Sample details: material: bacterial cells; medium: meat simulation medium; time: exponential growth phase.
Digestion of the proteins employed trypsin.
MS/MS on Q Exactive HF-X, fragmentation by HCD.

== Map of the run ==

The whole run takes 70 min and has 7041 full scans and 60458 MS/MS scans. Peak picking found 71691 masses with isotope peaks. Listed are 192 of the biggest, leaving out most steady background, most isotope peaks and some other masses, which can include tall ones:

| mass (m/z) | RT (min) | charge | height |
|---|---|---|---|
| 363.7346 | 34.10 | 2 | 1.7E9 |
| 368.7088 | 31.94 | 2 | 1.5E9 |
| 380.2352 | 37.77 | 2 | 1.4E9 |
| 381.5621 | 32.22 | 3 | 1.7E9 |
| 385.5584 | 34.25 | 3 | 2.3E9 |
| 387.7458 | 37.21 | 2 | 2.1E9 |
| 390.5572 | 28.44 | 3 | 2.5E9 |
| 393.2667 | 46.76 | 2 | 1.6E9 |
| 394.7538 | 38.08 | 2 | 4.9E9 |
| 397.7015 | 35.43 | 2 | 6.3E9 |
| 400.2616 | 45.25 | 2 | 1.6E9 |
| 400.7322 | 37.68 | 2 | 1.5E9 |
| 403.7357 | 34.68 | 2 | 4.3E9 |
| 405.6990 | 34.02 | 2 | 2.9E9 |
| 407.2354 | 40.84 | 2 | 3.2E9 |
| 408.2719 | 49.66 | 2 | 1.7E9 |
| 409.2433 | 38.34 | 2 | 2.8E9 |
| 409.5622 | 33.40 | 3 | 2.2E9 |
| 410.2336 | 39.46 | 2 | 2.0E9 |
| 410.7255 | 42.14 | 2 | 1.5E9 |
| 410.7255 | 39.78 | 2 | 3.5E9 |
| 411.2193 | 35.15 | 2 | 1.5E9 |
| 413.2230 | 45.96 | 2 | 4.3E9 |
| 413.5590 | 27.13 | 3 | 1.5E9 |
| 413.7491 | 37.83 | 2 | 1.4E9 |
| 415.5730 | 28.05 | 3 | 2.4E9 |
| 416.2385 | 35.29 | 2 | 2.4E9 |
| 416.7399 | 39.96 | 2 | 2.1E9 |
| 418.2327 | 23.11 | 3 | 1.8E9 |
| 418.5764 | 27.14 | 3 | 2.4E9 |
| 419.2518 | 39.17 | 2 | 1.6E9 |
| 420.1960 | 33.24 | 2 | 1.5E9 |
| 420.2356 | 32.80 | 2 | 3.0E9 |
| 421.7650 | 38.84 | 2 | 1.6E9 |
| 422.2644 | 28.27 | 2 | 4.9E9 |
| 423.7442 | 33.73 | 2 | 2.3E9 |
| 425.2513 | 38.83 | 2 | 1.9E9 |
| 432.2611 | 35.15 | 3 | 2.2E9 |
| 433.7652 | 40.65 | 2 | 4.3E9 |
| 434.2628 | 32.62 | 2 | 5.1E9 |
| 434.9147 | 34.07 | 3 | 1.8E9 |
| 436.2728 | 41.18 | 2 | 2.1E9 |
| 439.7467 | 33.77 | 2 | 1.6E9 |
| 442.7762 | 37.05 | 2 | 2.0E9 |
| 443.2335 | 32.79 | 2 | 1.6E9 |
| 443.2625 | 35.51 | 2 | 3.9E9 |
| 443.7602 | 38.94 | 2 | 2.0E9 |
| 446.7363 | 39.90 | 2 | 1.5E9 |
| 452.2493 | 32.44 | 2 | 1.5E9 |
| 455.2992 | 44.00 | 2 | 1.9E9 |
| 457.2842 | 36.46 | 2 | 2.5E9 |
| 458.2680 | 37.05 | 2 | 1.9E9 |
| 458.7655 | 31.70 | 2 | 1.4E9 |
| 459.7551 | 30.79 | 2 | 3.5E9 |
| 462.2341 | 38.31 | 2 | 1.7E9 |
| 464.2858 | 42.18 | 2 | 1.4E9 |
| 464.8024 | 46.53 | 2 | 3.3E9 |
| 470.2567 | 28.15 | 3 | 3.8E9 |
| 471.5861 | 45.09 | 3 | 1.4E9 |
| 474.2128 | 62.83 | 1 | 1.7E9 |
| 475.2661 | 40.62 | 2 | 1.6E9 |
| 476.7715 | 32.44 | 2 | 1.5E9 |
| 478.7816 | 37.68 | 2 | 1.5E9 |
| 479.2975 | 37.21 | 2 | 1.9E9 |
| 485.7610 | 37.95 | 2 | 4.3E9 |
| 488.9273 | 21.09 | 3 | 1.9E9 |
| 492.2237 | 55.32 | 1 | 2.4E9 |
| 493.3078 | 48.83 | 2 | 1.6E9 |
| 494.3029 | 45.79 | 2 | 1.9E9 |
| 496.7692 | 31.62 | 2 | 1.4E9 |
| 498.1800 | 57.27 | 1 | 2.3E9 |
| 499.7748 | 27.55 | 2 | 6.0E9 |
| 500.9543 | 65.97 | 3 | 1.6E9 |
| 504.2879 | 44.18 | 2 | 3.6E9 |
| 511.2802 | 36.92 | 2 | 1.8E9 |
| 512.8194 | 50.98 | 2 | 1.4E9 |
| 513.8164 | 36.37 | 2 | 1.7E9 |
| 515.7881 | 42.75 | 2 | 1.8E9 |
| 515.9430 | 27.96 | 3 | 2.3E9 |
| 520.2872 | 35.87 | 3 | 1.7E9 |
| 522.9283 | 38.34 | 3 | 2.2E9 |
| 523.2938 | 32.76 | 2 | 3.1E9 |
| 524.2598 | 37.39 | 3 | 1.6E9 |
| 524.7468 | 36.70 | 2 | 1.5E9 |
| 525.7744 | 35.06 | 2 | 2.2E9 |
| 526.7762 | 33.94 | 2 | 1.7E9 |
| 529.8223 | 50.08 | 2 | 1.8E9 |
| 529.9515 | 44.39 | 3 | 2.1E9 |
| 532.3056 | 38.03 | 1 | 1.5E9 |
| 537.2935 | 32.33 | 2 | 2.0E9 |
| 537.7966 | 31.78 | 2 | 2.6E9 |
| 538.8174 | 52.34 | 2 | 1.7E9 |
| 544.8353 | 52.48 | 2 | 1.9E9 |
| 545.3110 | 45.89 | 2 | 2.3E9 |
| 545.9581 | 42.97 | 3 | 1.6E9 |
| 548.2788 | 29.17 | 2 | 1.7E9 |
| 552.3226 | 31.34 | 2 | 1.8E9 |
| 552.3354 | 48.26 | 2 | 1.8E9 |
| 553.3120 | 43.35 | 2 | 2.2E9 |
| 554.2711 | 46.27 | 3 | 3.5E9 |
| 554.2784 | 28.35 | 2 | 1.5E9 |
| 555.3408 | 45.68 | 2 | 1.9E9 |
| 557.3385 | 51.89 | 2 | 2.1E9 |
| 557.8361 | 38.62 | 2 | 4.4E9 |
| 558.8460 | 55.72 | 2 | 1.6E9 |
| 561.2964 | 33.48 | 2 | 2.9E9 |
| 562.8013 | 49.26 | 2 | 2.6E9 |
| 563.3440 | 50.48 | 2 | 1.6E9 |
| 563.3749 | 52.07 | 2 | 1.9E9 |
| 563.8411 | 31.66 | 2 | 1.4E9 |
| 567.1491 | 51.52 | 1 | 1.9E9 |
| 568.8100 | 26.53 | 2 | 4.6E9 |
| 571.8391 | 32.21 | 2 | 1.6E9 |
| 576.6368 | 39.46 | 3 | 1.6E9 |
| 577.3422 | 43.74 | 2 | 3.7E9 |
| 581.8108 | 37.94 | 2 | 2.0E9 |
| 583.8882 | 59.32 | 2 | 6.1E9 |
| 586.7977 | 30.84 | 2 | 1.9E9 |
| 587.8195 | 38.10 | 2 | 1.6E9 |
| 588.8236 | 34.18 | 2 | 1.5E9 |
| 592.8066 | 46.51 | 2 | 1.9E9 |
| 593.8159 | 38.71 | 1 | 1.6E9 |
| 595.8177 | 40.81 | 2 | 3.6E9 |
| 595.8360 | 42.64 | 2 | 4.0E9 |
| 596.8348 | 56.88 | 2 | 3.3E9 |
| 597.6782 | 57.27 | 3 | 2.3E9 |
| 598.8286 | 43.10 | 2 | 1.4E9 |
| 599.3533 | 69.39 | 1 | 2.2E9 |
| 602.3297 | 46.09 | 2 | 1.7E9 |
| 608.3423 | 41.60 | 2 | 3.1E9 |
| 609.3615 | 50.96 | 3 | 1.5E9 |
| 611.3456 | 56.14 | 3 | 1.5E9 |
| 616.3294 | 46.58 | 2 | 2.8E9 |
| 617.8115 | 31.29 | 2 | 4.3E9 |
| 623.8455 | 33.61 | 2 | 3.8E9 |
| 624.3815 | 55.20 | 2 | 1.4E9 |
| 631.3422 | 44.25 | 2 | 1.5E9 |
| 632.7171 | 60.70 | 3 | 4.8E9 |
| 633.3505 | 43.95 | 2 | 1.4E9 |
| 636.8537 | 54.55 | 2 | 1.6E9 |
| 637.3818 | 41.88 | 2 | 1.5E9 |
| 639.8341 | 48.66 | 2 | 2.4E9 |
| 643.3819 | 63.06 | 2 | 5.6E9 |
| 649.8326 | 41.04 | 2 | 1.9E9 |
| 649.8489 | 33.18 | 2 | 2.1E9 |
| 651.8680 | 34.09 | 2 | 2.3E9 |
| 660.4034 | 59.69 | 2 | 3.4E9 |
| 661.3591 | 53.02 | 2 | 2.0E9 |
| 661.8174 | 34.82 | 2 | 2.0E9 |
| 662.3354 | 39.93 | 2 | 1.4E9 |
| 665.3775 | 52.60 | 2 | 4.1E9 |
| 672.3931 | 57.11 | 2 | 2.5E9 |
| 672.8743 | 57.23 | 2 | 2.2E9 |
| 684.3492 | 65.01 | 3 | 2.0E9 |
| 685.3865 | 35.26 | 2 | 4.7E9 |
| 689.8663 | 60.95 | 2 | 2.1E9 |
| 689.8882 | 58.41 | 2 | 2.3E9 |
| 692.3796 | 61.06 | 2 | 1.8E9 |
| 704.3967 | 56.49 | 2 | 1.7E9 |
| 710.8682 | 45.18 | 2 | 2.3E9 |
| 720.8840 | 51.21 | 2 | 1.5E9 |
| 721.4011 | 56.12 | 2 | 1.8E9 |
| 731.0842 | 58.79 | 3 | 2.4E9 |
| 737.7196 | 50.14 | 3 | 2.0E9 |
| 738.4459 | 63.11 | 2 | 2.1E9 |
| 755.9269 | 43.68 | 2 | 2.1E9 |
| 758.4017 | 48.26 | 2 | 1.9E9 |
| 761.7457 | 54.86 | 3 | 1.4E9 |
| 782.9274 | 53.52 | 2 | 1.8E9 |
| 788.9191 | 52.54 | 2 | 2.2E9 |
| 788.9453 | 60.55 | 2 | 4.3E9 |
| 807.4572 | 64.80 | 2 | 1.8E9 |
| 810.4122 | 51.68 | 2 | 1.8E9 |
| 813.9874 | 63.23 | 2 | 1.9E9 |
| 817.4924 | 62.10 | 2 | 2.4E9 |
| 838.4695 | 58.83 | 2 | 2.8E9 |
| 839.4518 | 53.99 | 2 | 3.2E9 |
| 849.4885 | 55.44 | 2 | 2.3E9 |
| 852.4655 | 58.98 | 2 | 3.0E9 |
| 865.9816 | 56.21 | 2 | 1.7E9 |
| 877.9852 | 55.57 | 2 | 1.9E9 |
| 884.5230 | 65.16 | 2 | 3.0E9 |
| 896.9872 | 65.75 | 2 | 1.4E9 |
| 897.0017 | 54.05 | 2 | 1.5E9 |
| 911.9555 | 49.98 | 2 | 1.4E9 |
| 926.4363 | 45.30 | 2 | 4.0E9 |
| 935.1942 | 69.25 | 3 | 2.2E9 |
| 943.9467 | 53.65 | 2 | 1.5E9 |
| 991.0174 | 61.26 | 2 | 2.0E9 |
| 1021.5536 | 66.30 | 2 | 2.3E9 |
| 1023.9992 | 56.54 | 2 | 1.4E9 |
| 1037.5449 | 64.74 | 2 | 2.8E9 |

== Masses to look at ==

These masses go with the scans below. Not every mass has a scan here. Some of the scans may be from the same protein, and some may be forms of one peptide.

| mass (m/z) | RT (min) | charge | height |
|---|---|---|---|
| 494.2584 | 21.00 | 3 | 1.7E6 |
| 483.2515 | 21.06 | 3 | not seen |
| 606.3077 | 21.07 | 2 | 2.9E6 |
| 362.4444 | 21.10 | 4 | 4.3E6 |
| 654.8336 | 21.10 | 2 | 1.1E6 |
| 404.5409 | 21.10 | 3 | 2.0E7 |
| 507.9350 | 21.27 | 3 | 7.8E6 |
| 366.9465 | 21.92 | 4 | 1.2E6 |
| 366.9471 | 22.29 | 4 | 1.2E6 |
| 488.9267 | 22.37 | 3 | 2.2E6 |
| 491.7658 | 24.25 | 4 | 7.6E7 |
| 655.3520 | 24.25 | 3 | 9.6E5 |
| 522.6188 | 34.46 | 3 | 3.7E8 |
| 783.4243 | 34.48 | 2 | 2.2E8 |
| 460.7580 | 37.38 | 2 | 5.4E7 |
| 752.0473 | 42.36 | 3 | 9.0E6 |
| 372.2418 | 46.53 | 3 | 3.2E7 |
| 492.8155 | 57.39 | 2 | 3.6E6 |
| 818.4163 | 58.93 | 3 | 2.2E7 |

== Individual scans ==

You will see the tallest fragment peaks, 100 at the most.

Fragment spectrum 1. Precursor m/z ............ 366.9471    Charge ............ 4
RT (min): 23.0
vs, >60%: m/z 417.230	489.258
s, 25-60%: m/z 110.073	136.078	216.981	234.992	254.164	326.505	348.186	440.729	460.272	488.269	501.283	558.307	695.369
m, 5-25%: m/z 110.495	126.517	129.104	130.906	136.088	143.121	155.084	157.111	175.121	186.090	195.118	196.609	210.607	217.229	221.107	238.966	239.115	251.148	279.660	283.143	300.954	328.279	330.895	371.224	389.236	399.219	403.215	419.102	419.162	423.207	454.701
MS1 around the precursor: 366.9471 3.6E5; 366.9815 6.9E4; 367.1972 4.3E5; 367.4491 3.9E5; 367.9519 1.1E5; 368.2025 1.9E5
Annotated peaks:
m/z 175.121: y(1)
m/z 501.283: y(4)
m/z 251.148: y(4)++
m/z 558.307: y(5)
m/z 279.660: y(5)++
m/z 695.369: y(6)
m/z 348.186: y(6)++
m/z 440.729: y(8)++
m/z 489.258: y(9)++
m/z 326.505: y(9)+++
m/z 254.164: b(2)
m/z 417.230: b(3)
m/z 488.269: b(4)
m/z 157.111: y(1)-H2O
m/z 403.215: y(7)-H2O++
m/z 399.219: b(3)-H2O
m/z 389.236: a(3)
m/z 460.272: a(4)
m/z 155.084: internal PG
m/z 186.090: internal GQ
m/z 283.143: internal PGQ
m/z 110.073: imm. H
m/z 136.078: imm. Y
Top candidate: RPYAPGQHGPTQR (confidence 99%)
Source protein: Small ribosomal subunit protein uS4 (rpsD, A0A1D2KMZ7)

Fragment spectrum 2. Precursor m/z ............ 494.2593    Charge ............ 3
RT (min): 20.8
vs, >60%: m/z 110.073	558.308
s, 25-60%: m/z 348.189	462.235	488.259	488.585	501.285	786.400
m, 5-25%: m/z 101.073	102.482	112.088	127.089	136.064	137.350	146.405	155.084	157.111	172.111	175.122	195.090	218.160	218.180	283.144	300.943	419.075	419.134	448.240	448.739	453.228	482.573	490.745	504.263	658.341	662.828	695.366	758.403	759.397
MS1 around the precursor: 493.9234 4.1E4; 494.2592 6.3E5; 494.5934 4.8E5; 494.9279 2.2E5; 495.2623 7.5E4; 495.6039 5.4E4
Annotated peaks:
m/z 175.122: y(1)
m/z 501.285: y(4)
m/z 558.308: y(5)
m/z 695.366: y(6)
m/z 348.189: y(6)++
m/z 662.828: y(12)++
m/z 504.263: b(4)
m/z 658.341: b(6)
m/z 786.400: b(7)
m/z 462.235: b(8)++
m/z 490.745: b(9)++
m/z 157.111: y(1)-H2O
m/z 453.228: b(8)-H2O++
m/z 758.403: a(7)
m/z 488.259: prec-H2O+++
m/z 488.585: prec-NH3+++
m/z 127.089: internal PG-CO
m/z 155.084: internal PG
m/z 195.090: internal HG
m/z 283.144: internal PGQ
m/z 101.073: imm. Q
m/z 110.073: imm. H
m/z 112.088: imm. R-NH3
Top candidate: RP(+15.99)YAPGQHGPTQR (confidence 40%); RPYAP(+15.99)GQHGPTQR (confidence 10%)
The fragments leave the site open.
Source protein: Small ribosomal subunit protein uS4 (rpsD, A0A1D2KMZ7), if the peptide is right

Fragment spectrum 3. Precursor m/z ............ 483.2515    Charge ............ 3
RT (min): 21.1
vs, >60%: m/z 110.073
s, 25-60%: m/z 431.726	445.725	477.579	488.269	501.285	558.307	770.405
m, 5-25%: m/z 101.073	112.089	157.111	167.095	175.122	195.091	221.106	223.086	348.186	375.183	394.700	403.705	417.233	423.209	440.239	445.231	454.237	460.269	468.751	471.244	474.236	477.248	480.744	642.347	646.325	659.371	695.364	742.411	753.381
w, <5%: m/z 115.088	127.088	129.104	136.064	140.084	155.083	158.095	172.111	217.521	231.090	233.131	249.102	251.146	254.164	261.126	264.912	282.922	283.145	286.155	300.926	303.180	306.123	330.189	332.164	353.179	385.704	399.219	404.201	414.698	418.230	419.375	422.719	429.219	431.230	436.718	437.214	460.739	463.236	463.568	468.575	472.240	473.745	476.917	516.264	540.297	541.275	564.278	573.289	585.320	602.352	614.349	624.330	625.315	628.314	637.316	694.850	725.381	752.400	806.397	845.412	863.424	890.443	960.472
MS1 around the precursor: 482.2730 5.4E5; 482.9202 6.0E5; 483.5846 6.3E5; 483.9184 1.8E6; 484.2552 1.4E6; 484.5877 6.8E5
Compared with scan 1, the neutral mass is about 17.03 Da lighter. Recurring here: scan 1's b(3), b(4), y(1), y(4), y(4)++, y(5), y(6) and y(6)++. Shifted by that mass, divided by the ion's charge: scan 1's y(9)++ to 480.744.
Annotated peaks:
m/z 175.122: y(1)
m/z 303.180: y(2)
m/z 501.285: y(4)
m/z 251.146: y(4)++
m/z 558.307: y(5)
m/z 695.364: y(6)
m/z 348.186: y(6)++
m/z 806.397: y(7)
m/z 403.705: y(7)++
m/z 863.424: y(8)
m/z 960.472: y(9)
m/z 480.744: y(9)++
m/z 516.264: y(10)++
m/z 646.325: y(12)++
m/z 254.164: b(2)
m/z 417.233: b(3)
m/z 488.269: b(4)
m/z 585.320: b(5)
m/z 642.347: b(6)
m/z 753.381: b(7)
m/z 890.443: b(8)
m/z 445.725: b(8)++
m/z 474.236: b(9)++
m/z 573.289: b(11)++
m/z 637.316: b(12)++
m/z 157.111: y(1)-H2O
m/z 158.095: y(1)-NH3
m/z 286.155: y(2)-NH3
m/z 540.297: y(5)-H2O
m/z 541.275: y(5)-NH3
m/z 394.700: y(7)-H2O++
m/z 845.412: y(8)-H2O
m/z 423.209: y(8)-H2O++
m/z 399.219: b(3)-H2O
m/z 471.244: b(4)-NH3
m/z 624.330: b(6)-H2O
m/z 625.315: b(6)-NH3
m/z 436.718: b(8)-H2O++
m/z 437.214: b(8)-NH3++
m/z 564.278: b(11)-H2O++
m/z 628.314: b(12)-H2O++
m/z 614.349: a(6)
m/z 725.381: a(7)
m/z 477.248: prec-H2O+++
m/z 477.579: prec-NH3+++
m/z 127.088: internal PG-CO
m/z 155.083: internal PG
m/z 167.095: internal HG-CO
m/z 195.091: internal HG
m/z 221.106: internal Q(-17.03)H-CO
m/z 233.131: internal PY-CO
m/z 249.102: internal Q(-17.03)H
m/z 261.126: internal PY
m/z 306.123: internal GQ(-17.03)H
m/z 332.164: internal PYA
m/z 429.219: internal PYAP
m/z 101.073: imm. Q
m/z 110.073: imm. H
m/z 112.089: imm. R-NH3
Top candidate: RPYAPGQ(-17.03)HGPTQR (confidence 75%)
Source protein: Small ribosomal subunit protein uS4 (rpsD, A0A1D2KMZ7), if the peptide is right

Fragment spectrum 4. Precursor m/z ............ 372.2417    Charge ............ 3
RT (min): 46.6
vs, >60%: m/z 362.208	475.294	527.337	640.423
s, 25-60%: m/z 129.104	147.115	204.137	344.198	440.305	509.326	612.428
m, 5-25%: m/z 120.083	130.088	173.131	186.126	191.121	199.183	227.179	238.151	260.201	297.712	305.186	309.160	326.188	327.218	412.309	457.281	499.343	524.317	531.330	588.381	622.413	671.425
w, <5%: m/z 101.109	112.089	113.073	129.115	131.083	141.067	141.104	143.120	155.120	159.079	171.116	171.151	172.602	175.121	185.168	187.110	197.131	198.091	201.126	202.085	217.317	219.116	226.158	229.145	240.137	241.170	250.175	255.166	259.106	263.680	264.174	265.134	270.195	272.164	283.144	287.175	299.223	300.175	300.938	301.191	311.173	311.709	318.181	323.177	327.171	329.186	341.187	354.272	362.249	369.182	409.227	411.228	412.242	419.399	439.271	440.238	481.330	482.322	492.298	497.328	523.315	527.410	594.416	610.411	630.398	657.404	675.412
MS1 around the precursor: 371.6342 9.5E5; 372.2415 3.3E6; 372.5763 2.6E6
Annotated peaks:
m/z 147.115: y(1)
m/z 204.137: y(2)
m/z 305.186: y(3)
m/z 362.208: y(4)
m/z 475.294: y(5)
m/z 238.151: y(5)++
m/z 588.381: y(6)
m/z 675.412: y(7)
m/z 270.195: b(2)
m/z 327.218: b(3)
m/z 440.305: b(4)
m/z 527.337: b(5)
m/z 264.174: b(5)++
m/z 640.423: b(6)
m/z 129.104: y(1)-H2O
m/z 130.088: y(1)-NH3
m/z 186.126: y(2)-H2O
m/z 187.110: y(2)-NH3
m/z 287.175: y(3)-H2O
m/z 344.198: y(4)-H2O
m/z 172.602: y(4)-H2O++
m/z 457.281: y(5)-H2O
m/z 229.145: y(5)-H2O++
m/z 657.404: y(7)-H2O
m/z 509.326: b(5)-H2O
m/z 255.166: b(5)-H2O++
m/z 622.413: b(6)-H2O
m/z 311.709: b(6)-H2O++
m/z 129.115: a(1)
m/z 299.223: a(3)
m/z 412.309: a(4)
m/z 499.343: a(5)
m/z 612.428: a(6)
m/z 131.083: internal GT-CO
m/z 141.067: internal GT-H2O
m/z 143.120: internal LG-CO
m/z 159.079: internal GT
m/z 171.116: internal LG
m/z 173.131: internal LS-CO
m/z 199.183: internal LL-CO
m/z 201.126: internal LS
m/z 227.179: internal LL
m/z 272.164: internal LGT
m/z 329.186: internal LGTG
m/z 101.109: imm. K
m/z 112.089: imm. R-NH3
Top candidate: RLGLSLLGTGK (confidence 65%); RLGISLLGTGK (confidence 35%)
The I/L forms fit the peaks equally well.
Source protein: Small ribosomal subunit protein uS4 (rpsD, A0A1D2KMZ7)

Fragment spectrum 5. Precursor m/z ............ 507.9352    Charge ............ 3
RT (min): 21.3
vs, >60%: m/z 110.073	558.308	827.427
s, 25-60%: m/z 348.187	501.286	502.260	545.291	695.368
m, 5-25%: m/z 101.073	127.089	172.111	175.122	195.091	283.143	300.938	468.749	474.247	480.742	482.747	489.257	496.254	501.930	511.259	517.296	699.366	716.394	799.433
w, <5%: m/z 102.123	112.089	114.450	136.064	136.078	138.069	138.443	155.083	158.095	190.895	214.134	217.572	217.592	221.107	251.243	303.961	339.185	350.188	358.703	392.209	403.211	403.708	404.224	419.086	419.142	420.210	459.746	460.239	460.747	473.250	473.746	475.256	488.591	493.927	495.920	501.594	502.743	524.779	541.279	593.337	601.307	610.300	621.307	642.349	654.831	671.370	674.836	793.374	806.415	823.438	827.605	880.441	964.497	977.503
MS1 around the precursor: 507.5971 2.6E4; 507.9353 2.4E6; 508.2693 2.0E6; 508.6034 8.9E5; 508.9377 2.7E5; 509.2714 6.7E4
Compared with scan 1, the neutral mass is about 57.02 Da heavier. Recurring here: that scan's y(1), y(4), y(5), y(6), y(6)++ and y(9)++. Shifted by that mass: scan 1's b(3) to 474.247, b(4) to 545.291.
Annotated peaks:
m/z 175.122: y(1)
m/z 501.286: y(4)
m/z 558.308: y(5)
m/z 695.368: y(6)
m/z 348.187: y(6)++
m/z 823.438: y(7)
m/z 880.441: y(8)
m/z 977.503: y(9)
m/z 489.257: y(9)++
m/z 524.779: y(10)++
m/z 654.831: y(12)++
m/z 214.134: b(1)
m/z 474.247: b(3)
m/z 545.291: b(4)
m/z 642.349: b(5)
m/z 699.366: b(6)
m/z 350.188: b(6)++
m/z 827.427: b(7)
m/z 964.497: b(8)
m/z 482.747: b(8)++
m/z 511.259: b(9)++
m/z 158.095: y(1)-NH3
m/z 541.279: y(5)-NH3
m/z 339.185: y(6)-H2O++
m/z 403.211: y(7)-H2O++
m/z 403.708: y(7)-NH3++
m/z 480.742: y(9)-NH3++
m/z 473.746: b(8)-H2O++
m/z 502.743: b(9)-NH3++
m/z 601.307: b(11)-H2O++
m/z 517.296: a(4)
m/z 671.370: a(6)
m/z 799.433: a(7)
m/z 501.930: prec-H2O+++
m/z 502.260: prec-NH3+++
m/z 127.089: internal PG-CO
m/z 155.083: internal PG
m/z 195.091: internal HG
m/z 283.143: internal PGQ
m/z 101.073: imm. Q
m/z 110.073: imm. H
m/z 112.089: imm. R-NH3
m/z 136.078: imm. Y
Top candidate: (+57.02)-RPYAPGQHGPTQR (confidence 80%)
Source protein: Small ribosomal subunit protein uS4 (rpsD, A0A1D2KMZ7), if the peptide is right

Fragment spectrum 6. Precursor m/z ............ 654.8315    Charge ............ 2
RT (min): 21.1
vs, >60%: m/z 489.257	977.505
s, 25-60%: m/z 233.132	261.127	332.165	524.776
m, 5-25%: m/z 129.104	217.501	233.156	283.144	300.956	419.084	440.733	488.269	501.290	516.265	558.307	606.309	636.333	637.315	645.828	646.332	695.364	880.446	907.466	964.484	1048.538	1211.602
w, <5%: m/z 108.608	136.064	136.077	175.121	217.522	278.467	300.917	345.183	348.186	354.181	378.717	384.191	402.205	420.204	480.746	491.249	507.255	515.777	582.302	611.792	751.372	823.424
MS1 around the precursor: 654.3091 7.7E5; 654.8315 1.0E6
Compared with scan 1, the neutral mass is about 156.11 Da lighter. The peaks in common include that scan's y(1), y(4), y(5), y(6), y(6)++, y(8)++ and y(9)++. Shifted by that mass: that scan's b(3) to 261.127 (b(2) here), b(4) to 332.165 (b(3) here).
Annotated peaks:
m/z 175.121: y(1)
m/z 501.290: y(4)
m/z 558.307: y(5)
m/z 695.364: y(6)
m/z 348.186: y(6)++
m/z 823.424: y(7)
m/z 880.446: y(8)
m/z 440.733: y(8)++
m/z 977.505: y(9)
m/z 489.257: y(9)++
m/z 1048.538: y(10)
m/z 524.776: y(10)++
m/z 1211.602: y(11)
m/z 606.309: y(11)++
m/z 261.127: b(2)
m/z 332.165: b(3)
m/z 751.372: b(7)
m/z 480.746: y(9)-NH3++
m/z 515.777: y(10)-H2O++
m/z 516.265: y(10)-NH3++
m/z 233.132: a(2)
m/z 645.828: prec-H2O++
m/z 283.144: internal PGQ
m/z 354.181: internal APGQ
m/z 384.191: internal GPTQ
m/z 420.204: internal PGQH
m/z 136.077: imm. Y
m/z 646.332: prec-H2O++ isotope
Top candidate: PYAPGQHGPTQR (confidence 99%)
Source protein: Small ribosomal subunit protein uS4 (rpsD, A0A1D2KMZ7)

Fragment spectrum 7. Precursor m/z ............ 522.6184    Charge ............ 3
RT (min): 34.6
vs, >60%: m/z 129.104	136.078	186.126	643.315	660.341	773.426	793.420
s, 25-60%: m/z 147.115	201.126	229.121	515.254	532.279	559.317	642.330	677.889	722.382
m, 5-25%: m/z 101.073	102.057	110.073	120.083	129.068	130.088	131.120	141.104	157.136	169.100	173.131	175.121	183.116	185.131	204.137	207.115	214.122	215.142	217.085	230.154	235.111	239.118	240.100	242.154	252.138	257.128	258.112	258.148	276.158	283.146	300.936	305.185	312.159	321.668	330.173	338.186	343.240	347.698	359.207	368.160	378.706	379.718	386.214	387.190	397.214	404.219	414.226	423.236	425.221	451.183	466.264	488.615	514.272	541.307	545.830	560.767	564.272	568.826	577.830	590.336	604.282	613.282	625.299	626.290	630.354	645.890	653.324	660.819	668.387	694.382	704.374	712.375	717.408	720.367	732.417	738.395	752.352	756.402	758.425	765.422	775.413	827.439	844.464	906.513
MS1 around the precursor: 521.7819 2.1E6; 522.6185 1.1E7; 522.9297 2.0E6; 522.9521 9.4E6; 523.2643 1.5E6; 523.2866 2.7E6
Annotated peaks:
m/z 147.115: y(1)
m/z 276.158: y(2)
m/z 404.219: y(3)
m/z 532.279: y(4)
m/z 660.341: y(5)
m/z 773.426: y(6)
m/z 844.464: y(7)
m/z 230.154: b(2)
m/z 343.240: b(3)
m/z 559.317: b(5)
m/z 722.382: b(6)
m/z 793.420: b(7)
m/z 397.214: b(7)++
m/z 906.513: b(8)
m/z 129.104: y(1)-H2O
m/z 130.088: y(1)-NH3
m/z 258.148: y(2)-H2O
m/z 387.190: y(3)-NH3
m/z 514.272: y(4)-H2O
m/z 515.254: y(4)-NH3
m/z 642.330: y(5)-H2O
m/z 643.315: y(5)-NH3
m/z 321.668: y(5)-H2O++
m/z 756.402: y(6)-NH3
m/z 378.706: y(6)-NH3++
m/z 827.439: y(7)-NH3
m/z 414.226: y(7)-NH3++
m/z 541.307: b(5)-H2O
m/z 704.374: b(6)-H2O
m/z 775.413: b(7)-H2O
m/z 765.422: a(7)
m/z 157.136: internal AL-CO
m/z 173.131: internal LS-CO
m/z 183.116: internal LS-H2O
m/z 185.131: internal AL
m/z 201.126: internal LS
m/z 207.115: internal YA-CO
m/z 217.085: internal SE
m/z 235.111: internal YA
m/z 240.100: internal QE-H2O
m/z 242.154: internal LQ
m/z 257.128: internal QQ
m/z 258.112: internal QE
m/z 312.159: internal LSE-H2O
m/z 330.173: internal LSE
m/z 101.073: imm. Q
m/z 102.057: imm. E
m/z 136.078: imm. Y
Top candidate: TKLSEYALQQQEK (confidence 99%)
Source protein: Small ribosomal subunit protein uS4 (rpsD, A0A1D2KMZ7)

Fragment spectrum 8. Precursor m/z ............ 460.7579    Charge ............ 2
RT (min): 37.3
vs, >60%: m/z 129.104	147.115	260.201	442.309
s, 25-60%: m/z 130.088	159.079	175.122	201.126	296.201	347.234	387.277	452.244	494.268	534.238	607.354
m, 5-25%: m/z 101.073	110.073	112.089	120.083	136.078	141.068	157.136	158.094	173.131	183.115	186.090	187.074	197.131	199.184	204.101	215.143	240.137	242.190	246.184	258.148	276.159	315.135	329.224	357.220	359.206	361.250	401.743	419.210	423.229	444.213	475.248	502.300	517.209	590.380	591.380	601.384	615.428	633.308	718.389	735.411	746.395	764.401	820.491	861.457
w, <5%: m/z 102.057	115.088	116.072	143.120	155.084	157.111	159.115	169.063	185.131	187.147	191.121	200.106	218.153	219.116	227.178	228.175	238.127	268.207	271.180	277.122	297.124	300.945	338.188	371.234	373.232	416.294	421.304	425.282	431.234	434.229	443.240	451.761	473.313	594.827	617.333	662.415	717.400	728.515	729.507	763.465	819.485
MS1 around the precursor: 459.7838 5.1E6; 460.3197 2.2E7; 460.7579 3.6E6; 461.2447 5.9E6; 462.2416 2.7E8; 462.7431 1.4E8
Annotated peaks:
m/z 175.122: y(1)
m/z 387.277: y(3)
m/z 502.300: y(4)
m/z 617.333: y(5)
m/z 764.401: y(6)
m/z 419.210: b(3)
m/z 534.238: b(4)
m/z 633.308: b(5)
m/z 746.395: b(6)
m/z 157.111: y(1)-H2O
m/z 158.094: y(1)-NH3
m/z 271.180: y(2)-NH3
m/z 517.209: b(4)-NH3
m/z 452.244: prec-NH3++
m/z 112.089: imm. R-NH3
m/z 120.083: imm. F
Top candidate: RFDDVLR (confidence 99%)
Source protein: Deglycase general stress protecting enzyme (pfpI, A0A1D2L6T8)
Likely also present: DAQIAFEK (2+), giving y(1) 147.115, b(2) 187.074, y(2) 276.159, b(3) 315.135, y(3) 423.229, y(4) 494.268, y(5) 607.354, y(6) 735.411

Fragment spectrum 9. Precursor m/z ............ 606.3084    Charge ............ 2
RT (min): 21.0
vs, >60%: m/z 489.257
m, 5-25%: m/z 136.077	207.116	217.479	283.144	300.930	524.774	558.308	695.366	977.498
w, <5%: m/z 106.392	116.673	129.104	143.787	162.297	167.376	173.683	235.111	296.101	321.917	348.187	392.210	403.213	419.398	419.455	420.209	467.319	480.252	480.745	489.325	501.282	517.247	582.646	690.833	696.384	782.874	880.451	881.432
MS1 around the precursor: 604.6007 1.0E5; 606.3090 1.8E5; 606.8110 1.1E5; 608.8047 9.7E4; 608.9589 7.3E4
Compared with scan 6, the neutral mass is about 97.05 Da lighter. The two peak together, so the shorter may have broken off the longer in the ion source. Recurring here: scan 6's y(4), y(5), y(6), y(6)++, y(8), y(9), y(9)++ and y(10)++.
Annotated peaks:
m/z 501.282: y(4)
m/z 558.308: y(5)
m/z 695.366: y(6)
m/z 348.187: y(6)++
m/z 880.451: y(8)
m/z 977.498: y(9)
m/z 489.257: y(9)++
m/z 524.774: y(10)++
m/z 235.111: b(2)
m/z 517.247: b(5)
m/z 403.213: y(7)-H2O++
m/z 480.252: y(9)-H2O++
m/z 480.745: y(9)-NH3++
m/z 207.116: a(2)
m/z 283.144: internal PGQ
m/z 136.077: imm. Y
Top candidate: YAPGQHGPTQR (confidence 99%)
Source protein: Small ribosomal subunit protein uS4 (rpsD, A0A1D2KMZ7)

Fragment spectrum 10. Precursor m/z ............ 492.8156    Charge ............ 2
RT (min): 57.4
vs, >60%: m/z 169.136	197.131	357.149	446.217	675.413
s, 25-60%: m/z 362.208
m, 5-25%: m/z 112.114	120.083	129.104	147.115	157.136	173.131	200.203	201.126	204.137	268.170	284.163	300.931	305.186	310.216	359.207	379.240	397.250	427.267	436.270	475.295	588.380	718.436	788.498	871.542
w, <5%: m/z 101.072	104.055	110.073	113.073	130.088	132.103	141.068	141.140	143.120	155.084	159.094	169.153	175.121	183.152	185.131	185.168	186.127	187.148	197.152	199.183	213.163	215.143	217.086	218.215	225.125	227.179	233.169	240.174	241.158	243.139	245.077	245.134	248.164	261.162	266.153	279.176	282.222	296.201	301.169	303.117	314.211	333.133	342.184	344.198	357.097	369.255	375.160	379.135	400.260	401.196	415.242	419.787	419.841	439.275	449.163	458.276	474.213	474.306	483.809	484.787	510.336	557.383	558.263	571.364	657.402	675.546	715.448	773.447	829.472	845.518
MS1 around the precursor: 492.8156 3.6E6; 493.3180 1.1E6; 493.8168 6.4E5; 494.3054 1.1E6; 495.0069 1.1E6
Annotated peaks:
m/z 147.115: y(1)
m/z 204.137: y(2)
m/z 305.186: y(3)
m/z 362.208: y(4)
m/z 475.295: y(5)
m/z 588.380: y(6)
m/z 675.413: y(7)
m/z 788.498: y(8)
m/z 845.518: y(9)
m/z 197.131: b(2)
m/z 310.216: b(3)
m/z 397.250: b(4)
m/z 510.336: b(5)
m/z 129.104: y(1)-H2O
m/z 130.088: y(1)-NH3
m/z 186.127: y(2)-H2O
m/z 344.198: y(4)-H2O
m/z 657.402: y(7)-H2O
m/z 379.240: b(4)-H2O
m/z 112.114: a(1)
m/z 169.136: a(2)
m/z 282.222: a(3)
m/z 369.255: a(4)
m/z 483.809: prec-H2O++
m/z 173.131: internal LS-CO
m/z 199.183: internal LL-CO
m/z 201.126: internal LS
m/z 227.179: internal LL
m/z 296.201: internal LSL-H2O
m/z 314.211: internal LSL
Top candidate: (+26.02)-LGLSLLGTGK (confidence 75%); (+26.02)-LGISLLGTGK (confidence 15%)
The I/L forms fit the peaks equally well.
Source protein: Small ribosomal subunit protein uS4 (rpsD, A0A1D2KMZ7)

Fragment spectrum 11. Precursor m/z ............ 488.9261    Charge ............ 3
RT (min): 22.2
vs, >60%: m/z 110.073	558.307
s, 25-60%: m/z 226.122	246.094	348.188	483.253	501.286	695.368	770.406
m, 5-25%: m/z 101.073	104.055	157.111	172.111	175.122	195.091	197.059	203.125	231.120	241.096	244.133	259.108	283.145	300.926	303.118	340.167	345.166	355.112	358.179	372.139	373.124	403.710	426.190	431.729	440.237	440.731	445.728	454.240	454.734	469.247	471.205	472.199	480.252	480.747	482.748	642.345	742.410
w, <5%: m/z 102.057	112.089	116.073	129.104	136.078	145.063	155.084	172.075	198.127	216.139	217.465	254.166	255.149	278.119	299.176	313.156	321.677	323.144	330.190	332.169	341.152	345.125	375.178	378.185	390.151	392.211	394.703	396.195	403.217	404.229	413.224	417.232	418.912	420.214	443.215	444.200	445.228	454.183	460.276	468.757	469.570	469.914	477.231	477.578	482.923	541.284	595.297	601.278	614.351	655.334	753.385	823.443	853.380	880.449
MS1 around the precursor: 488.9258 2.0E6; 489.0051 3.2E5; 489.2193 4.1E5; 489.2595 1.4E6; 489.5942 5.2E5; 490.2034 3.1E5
The same neutral mass as scan 1, at another charge. Shared peaks include that scan's b(2), b(3), y(1), y(4), y(5), y(6), y(6)++ and y(8)++.
Annotated peaks:
m/z 175.122: y(1)
m/z 404.229: y(3)
m/z 501.286: y(4)
m/z 558.307: y(5)
m/z 695.368: y(6)
m/z 348.188: y(6)++
m/z 880.449: y(8)
m/z 440.731: y(8)++
m/z 254.166: b(2)
m/z 417.232: b(3)
m/z 642.345: b(6)
m/z 321.677: b(6)++
m/z 770.406: b(7)
m/z 454.240: b(8)++
m/z 482.748: b(9)++
m/z 157.111: y(1)-H2O
m/z 541.284: y(5)-NH3
m/z 403.217: y(7)-H2O++
m/z 480.252: y(9)-H2O++
m/z 480.747: y(9)-NH3++
m/z 753.385: b(7)-NH3
m/z 445.228: b(8)-H2O++
m/z 445.728: b(8)-NH3++
m/z 614.351: a(6)
m/z 742.410: a(7)
m/z 482.923: prec-H2O+++
m/z 483.253: prec-NH3+++
m/z 155.084: internal PG
m/z 195.091: internal HG
m/z 226.122: internal APG
m/z 283.145: internal PGQ
m/z 477.231: internal PGQHG
m/z 101.073: imm. Q
m/z 110.073: imm. H
m/z 112.089: imm. R-NH3
m/z 136.078: imm. Y
Top candidate: RPYAPGQHGPTQR (confidence 99%)
Source protein: Small ribosomal subunit protein uS4 (rpsD, A0A1D2KMZ7)

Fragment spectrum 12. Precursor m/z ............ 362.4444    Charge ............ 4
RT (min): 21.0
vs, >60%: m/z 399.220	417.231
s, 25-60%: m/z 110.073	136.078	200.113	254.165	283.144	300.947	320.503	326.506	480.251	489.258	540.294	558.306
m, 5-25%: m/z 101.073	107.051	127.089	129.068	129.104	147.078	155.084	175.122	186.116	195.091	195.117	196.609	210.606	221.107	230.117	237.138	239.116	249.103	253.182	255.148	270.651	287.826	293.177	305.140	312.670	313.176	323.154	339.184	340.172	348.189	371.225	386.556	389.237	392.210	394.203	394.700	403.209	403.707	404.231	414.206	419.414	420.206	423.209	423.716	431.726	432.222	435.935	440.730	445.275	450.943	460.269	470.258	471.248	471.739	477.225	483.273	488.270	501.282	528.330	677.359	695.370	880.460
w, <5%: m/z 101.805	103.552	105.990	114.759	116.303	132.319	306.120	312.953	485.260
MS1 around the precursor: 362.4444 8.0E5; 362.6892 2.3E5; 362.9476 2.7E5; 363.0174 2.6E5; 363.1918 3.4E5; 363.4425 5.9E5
Annotated peaks: no ion series assigned
Top candidate: unknown

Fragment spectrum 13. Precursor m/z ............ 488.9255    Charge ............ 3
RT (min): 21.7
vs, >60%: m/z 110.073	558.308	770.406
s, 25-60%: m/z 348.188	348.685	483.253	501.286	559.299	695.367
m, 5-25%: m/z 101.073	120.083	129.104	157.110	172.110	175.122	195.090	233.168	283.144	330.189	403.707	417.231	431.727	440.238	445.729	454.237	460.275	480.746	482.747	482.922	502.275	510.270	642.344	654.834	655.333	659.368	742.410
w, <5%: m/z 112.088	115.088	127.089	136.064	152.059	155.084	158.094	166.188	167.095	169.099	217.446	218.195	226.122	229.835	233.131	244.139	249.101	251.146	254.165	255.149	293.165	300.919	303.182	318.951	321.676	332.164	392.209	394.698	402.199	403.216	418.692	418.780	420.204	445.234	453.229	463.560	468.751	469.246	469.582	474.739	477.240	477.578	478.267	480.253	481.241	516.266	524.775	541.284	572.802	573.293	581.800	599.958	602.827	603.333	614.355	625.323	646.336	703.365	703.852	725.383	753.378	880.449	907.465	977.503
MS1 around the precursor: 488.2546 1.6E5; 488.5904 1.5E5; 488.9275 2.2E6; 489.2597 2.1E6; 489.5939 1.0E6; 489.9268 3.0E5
The same precursor as scan 11 and at about the same time. Shared peaks include that scan's b(8)++, b(9)++, y(1), y(4), y(5), y(6), y(6)++ and y(8).
Annotated peaks:
m/z 175.122: y(1)
m/z 303.182: y(2)
m/z 501.286: y(4)
m/z 251.146: y(4)++
m/z 558.308: y(5)
m/z 695.367: y(6)
m/z 348.188: y(6)++
m/z 880.449: y(8)
m/z 977.503: y(9)
m/z 524.775: y(10)++
m/z 654.834: y(12)++
m/z 254.165: b(2)
m/z 417.231: b(3)
m/z 293.165: b(5)++
m/z 642.344: b(6)
m/z 321.676: b(6)++
m/z 770.406: b(7)
m/z 907.465: b(8)
m/z 454.237: b(8)++
m/z 482.747: b(9)++
m/z 581.800: b(11)++
m/z 157.110: y(1)-H2O
m/z 158.094: y(1)-NH3
m/z 541.284: y(5)-NH3
m/z 403.216: y(7)-H2O++
m/z 403.707: y(7)-NH3++
m/z 431.727: y(8)-H2O++
m/z 480.253: y(9)-H2O++
m/z 480.746: y(9)-NH3++
m/z 516.266: y(10)-NH3++
m/z 625.323: b(6)-NH3
m/z 753.378: b(7)-NH3
m/z 445.234: b(8)-H2O++
m/z 742.410: a(7)
m/z 482.922: prec-H2O+++
m/z 483.253: prec-NH3+++
m/z 127.089: internal PG-CO
m/z 155.084: internal PG
m/z 167.095: internal HG-CO
m/z 169.099: internal AP
m/z 195.090: internal HG
m/z 226.122: internal APG
m/z 283.144: internal PGQ
m/z 332.164: internal PYA
m/z 420.204: internal PGQH
m/z 101.073: imm. Q
m/z 110.073: imm. H
m/z 112.088: imm. R-NH3
m/z 655.333: y(12)++ isotope
Top candidate: RPYAPGQHGPTQR (confidence 99%)
Source protein: Small ribosomal subunit protein uS4 (rpsD, A0A1D2KMZ7)

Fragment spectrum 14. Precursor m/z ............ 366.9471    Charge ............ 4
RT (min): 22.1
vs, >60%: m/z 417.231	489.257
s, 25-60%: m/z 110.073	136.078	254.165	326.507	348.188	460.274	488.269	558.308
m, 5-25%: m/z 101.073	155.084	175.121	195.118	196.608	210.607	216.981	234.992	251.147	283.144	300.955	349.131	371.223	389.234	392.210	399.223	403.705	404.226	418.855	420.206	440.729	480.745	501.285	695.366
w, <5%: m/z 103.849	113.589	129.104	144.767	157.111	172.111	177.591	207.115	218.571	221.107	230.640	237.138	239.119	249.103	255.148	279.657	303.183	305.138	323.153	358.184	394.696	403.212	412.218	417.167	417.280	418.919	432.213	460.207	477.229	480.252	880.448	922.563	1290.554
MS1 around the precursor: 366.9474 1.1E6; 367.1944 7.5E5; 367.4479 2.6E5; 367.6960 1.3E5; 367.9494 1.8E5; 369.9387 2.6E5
The same precursor as scan 1. Recurring here: scan 1's y(4)++, y(5), y(5)++, y(6), y(6)++, y(8)++, y(9)++ and y(9)+++.
Annotated peaks:
m/z 175.121: y(1)
m/z 303.183: y(2)
m/z 501.285: y(4)
m/z 251.147: y(4)++
m/z 558.308: y(5)
m/z 279.657: y(5)++
m/z 695.366: y(6)
m/z 348.188: y(6)++
m/z 412.218: y(7)++
m/z 880.448: y(8)
m/z 440.729: y(8)++
m/z 489.257: y(9)++
m/z 326.507: y(9)+++
m/z 254.165: b(2)
m/z 417.231: b(3)
m/z 488.269: b(4)
m/z 157.111: y(1)-H2O
m/z 403.212: y(7)-H2O++
m/z 403.705: y(7)-NH3++
m/z 432.213: y(8)-NH3++
m/z 480.252: y(9)-H2O++
m/z 480.745: y(9)-NH3++
m/z 237.138: b(2)-NH3
m/z 399.223: b(3)-H2O
m/z 389.234: a(3)
m/z 460.274: a(4)
m/z 155.084: internal PG
m/z 283.144: internal PGQ
m/z 323.153: internal GQH
m/z 420.206: internal PGQH
m/z 477.229: internal PGQHG
m/z 101.073: imm. Q
m/z 110.073: imm. H
m/z 136.078: imm. Y
Top candidate: RPYAPGQHGPTQR (confidence 99%)
Source protein: Small ribosomal subunit protein uS4 (rpsD, A0A1D2KMZ7)

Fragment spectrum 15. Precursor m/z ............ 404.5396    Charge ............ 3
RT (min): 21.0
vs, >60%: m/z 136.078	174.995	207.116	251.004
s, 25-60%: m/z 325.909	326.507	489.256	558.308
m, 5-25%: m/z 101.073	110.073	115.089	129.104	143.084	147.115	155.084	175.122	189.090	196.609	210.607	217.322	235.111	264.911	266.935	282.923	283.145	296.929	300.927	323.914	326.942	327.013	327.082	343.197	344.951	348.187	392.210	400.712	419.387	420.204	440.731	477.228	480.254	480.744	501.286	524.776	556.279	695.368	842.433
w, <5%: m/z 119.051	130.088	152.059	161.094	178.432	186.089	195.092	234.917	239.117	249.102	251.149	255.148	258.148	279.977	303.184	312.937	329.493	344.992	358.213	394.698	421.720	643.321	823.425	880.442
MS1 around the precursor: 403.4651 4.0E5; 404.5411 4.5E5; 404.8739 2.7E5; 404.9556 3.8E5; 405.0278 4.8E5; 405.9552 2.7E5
Same neutral mass as scan 9, at another charge and at about the same time. The peaks in common include scan 9's b(2), y(4), y(5), y(6), y(6)++, y(8), y(9)++ and y(10)++.
Annotated peaks:
m/z 175.122: y(1)
m/z 303.184: y(2)
m/z 501.286: y(4)
m/z 251.149: y(4)++
m/z 558.308: y(5)
m/z 695.368: y(6)
m/z 348.187: y(6)++
m/z 823.425: y(7)
m/z 880.442: y(8)
m/z 440.731: y(8)++
m/z 489.256: y(9)++
m/z 326.507: y(9)+++
m/z 524.776: y(10)++
m/z 235.111: b(2)
m/z 480.254: y(9)-H2O++
m/z 480.744: y(9)-NH3++
m/z 207.116: a(2)
m/z 283.145: internal PGQ
m/z 420.204: internal PGQH
m/z 477.228: internal PGQHG
m/z 101.073: imm. Q
m/z 110.073: imm. H
m/z 136.078: imm. Y
Top candidate: YAPGQHGPTQR (confidence 99%)
Source protein: Small ribosomal subunit protein uS4 (rpsD, A0A1D2KMZ7)

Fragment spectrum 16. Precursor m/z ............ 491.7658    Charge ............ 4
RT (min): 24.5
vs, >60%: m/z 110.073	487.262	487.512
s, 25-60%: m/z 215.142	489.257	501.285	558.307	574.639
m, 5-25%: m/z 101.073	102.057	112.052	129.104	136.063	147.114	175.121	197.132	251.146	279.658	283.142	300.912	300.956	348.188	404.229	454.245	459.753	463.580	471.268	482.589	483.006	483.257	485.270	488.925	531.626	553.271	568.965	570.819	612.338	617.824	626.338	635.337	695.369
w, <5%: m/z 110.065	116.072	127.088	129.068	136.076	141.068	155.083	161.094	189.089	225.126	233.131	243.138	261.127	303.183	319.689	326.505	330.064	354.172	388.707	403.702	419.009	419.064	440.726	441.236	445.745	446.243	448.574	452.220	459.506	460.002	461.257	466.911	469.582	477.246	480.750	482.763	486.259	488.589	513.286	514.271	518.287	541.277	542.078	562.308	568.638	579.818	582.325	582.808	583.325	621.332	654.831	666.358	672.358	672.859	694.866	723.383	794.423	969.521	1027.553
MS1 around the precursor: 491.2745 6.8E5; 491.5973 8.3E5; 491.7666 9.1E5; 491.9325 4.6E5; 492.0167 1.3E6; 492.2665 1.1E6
Relative to scan 1, the neutral mass is about 499.27 Da heavier. Recurring here: scan 1's y(4)++, y(5), y(5)++, y(6), y(6)++, y(8)++, y(9)++ and y(9)+++.
Annotated peaks:
m/z 175.121: y(1)
m/z 303.183: y(2)
m/z 404.229: y(3)
m/z 501.285: y(4)
m/z 251.146: y(4)++
m/z 558.307: y(5)
m/z 279.658: y(5)++
m/z 695.369: y(6)
m/z 348.188: y(6)++
m/z 440.726: y(8)++
m/z 489.257: y(9)++
m/z 326.505: y(9)+++
m/z 654.831: y(12)++
m/z 488.925: y(13)+++
m/z 531.626: y(14)+++
m/z 574.639: y(15)+++
m/z 612.338: y(16)+++
m/z 459.506: y(16)++++
m/z 243.138: b(2)
m/z 635.337: b(11)++
m/z 469.582: b(12)+++
m/z 488.589: b(13)+++
m/z 541.277: y(5)-NH3
m/z 403.702: y(7)-NH3++
m/z 480.750: y(9)-NH3++
m/z 225.126: b(2)-H2O
m/z 354.172: b(3)-H2O
m/z 483.257: b(4)-NH3
m/z 319.689: b(5)-H2O++
m/z 969.521: b(8)-H2O
m/z 485.270: b(8)-H2O++
m/z 562.308: b(10)-H2O++
m/z 626.338: b(11)-H2O++
m/z 694.866: b(12)-H2O++
m/z 723.383: b(13)-H2O++
m/z 102.057: a(1)
m/z 215.142: a(2)
m/z 487.262: prec-H2O++++
m/z 487.512: prec-NH3++++
m/z 127.088: internal PG-CO
m/z 155.083: internal PG
m/z 233.131: internal PY-CO
m/z 261.127: internal PY
m/z 283.142: internal PGQ
m/z 101.073: imm. Q
m/z 110.073: imm. H
m/z 136.076: imm. Y
Top candidate: ELEKRPYAPGQHGPTQR (confidence 99%)
Source protein: Small ribosomal subunit protein uS4 (rpsD, A0A1D2KMZ7)

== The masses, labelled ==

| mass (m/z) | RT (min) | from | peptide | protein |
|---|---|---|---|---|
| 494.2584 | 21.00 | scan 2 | RP(+15.99)YAPGQHGPTQR (only a guess) | rpsD, if the peptide is right |
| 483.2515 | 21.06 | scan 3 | RPYAPGQ(-17.03)HGPTQR (uncertain) | rpsD, if the peptide is right |
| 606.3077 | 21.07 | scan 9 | YAPGQHGPTQR | rpsD |
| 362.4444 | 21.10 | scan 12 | not assigned | - |
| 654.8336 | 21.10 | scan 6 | PYAPGQHGPTQR | rpsD |
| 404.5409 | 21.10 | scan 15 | YAPGQHGPTQR | rpsD |
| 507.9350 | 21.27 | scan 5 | (+57.02)-RPYAPGQHGPTQR (uncertain) | rpsD, if the peptide is right |
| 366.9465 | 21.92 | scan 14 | RPYAPGQHGPTQR | rpsD |
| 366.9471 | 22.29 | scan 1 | RPYAPGQHGPTQR | rpsD |
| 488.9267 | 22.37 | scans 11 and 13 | RPYAPGQHGPTQR | rpsD |
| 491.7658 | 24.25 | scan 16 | ELEKRPYAPGQHGPTQR | rpsD |
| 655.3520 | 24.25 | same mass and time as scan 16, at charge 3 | ELEKRPYAPGQHGPTQR | rpsD |
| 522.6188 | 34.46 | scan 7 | TKLSEYALQQQEK | rpsD |
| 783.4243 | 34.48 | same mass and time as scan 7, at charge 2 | TKLSEYALQQQEK | rpsD |
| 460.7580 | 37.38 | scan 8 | RFDDVLR | pfpI |
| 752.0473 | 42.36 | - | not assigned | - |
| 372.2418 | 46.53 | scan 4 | RLGLSLLGTGK (I or L uncertain) | rpsD |
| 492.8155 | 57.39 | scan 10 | (+26.02)-LGLSLLGTGK (I or L uncertain) | rpsD |
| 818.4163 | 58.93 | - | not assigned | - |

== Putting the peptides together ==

- Scans 1, 4, 6, 7, 9, 10, 11, 13, 14, 15 and 16: 7 peptides of Small ribosomal subunit protein uS4 (rpsD, A0A1D2KMZ7). These scans cover residues 14-54 of its 200 residues. Scans 2, 3 and 5 may belong here too.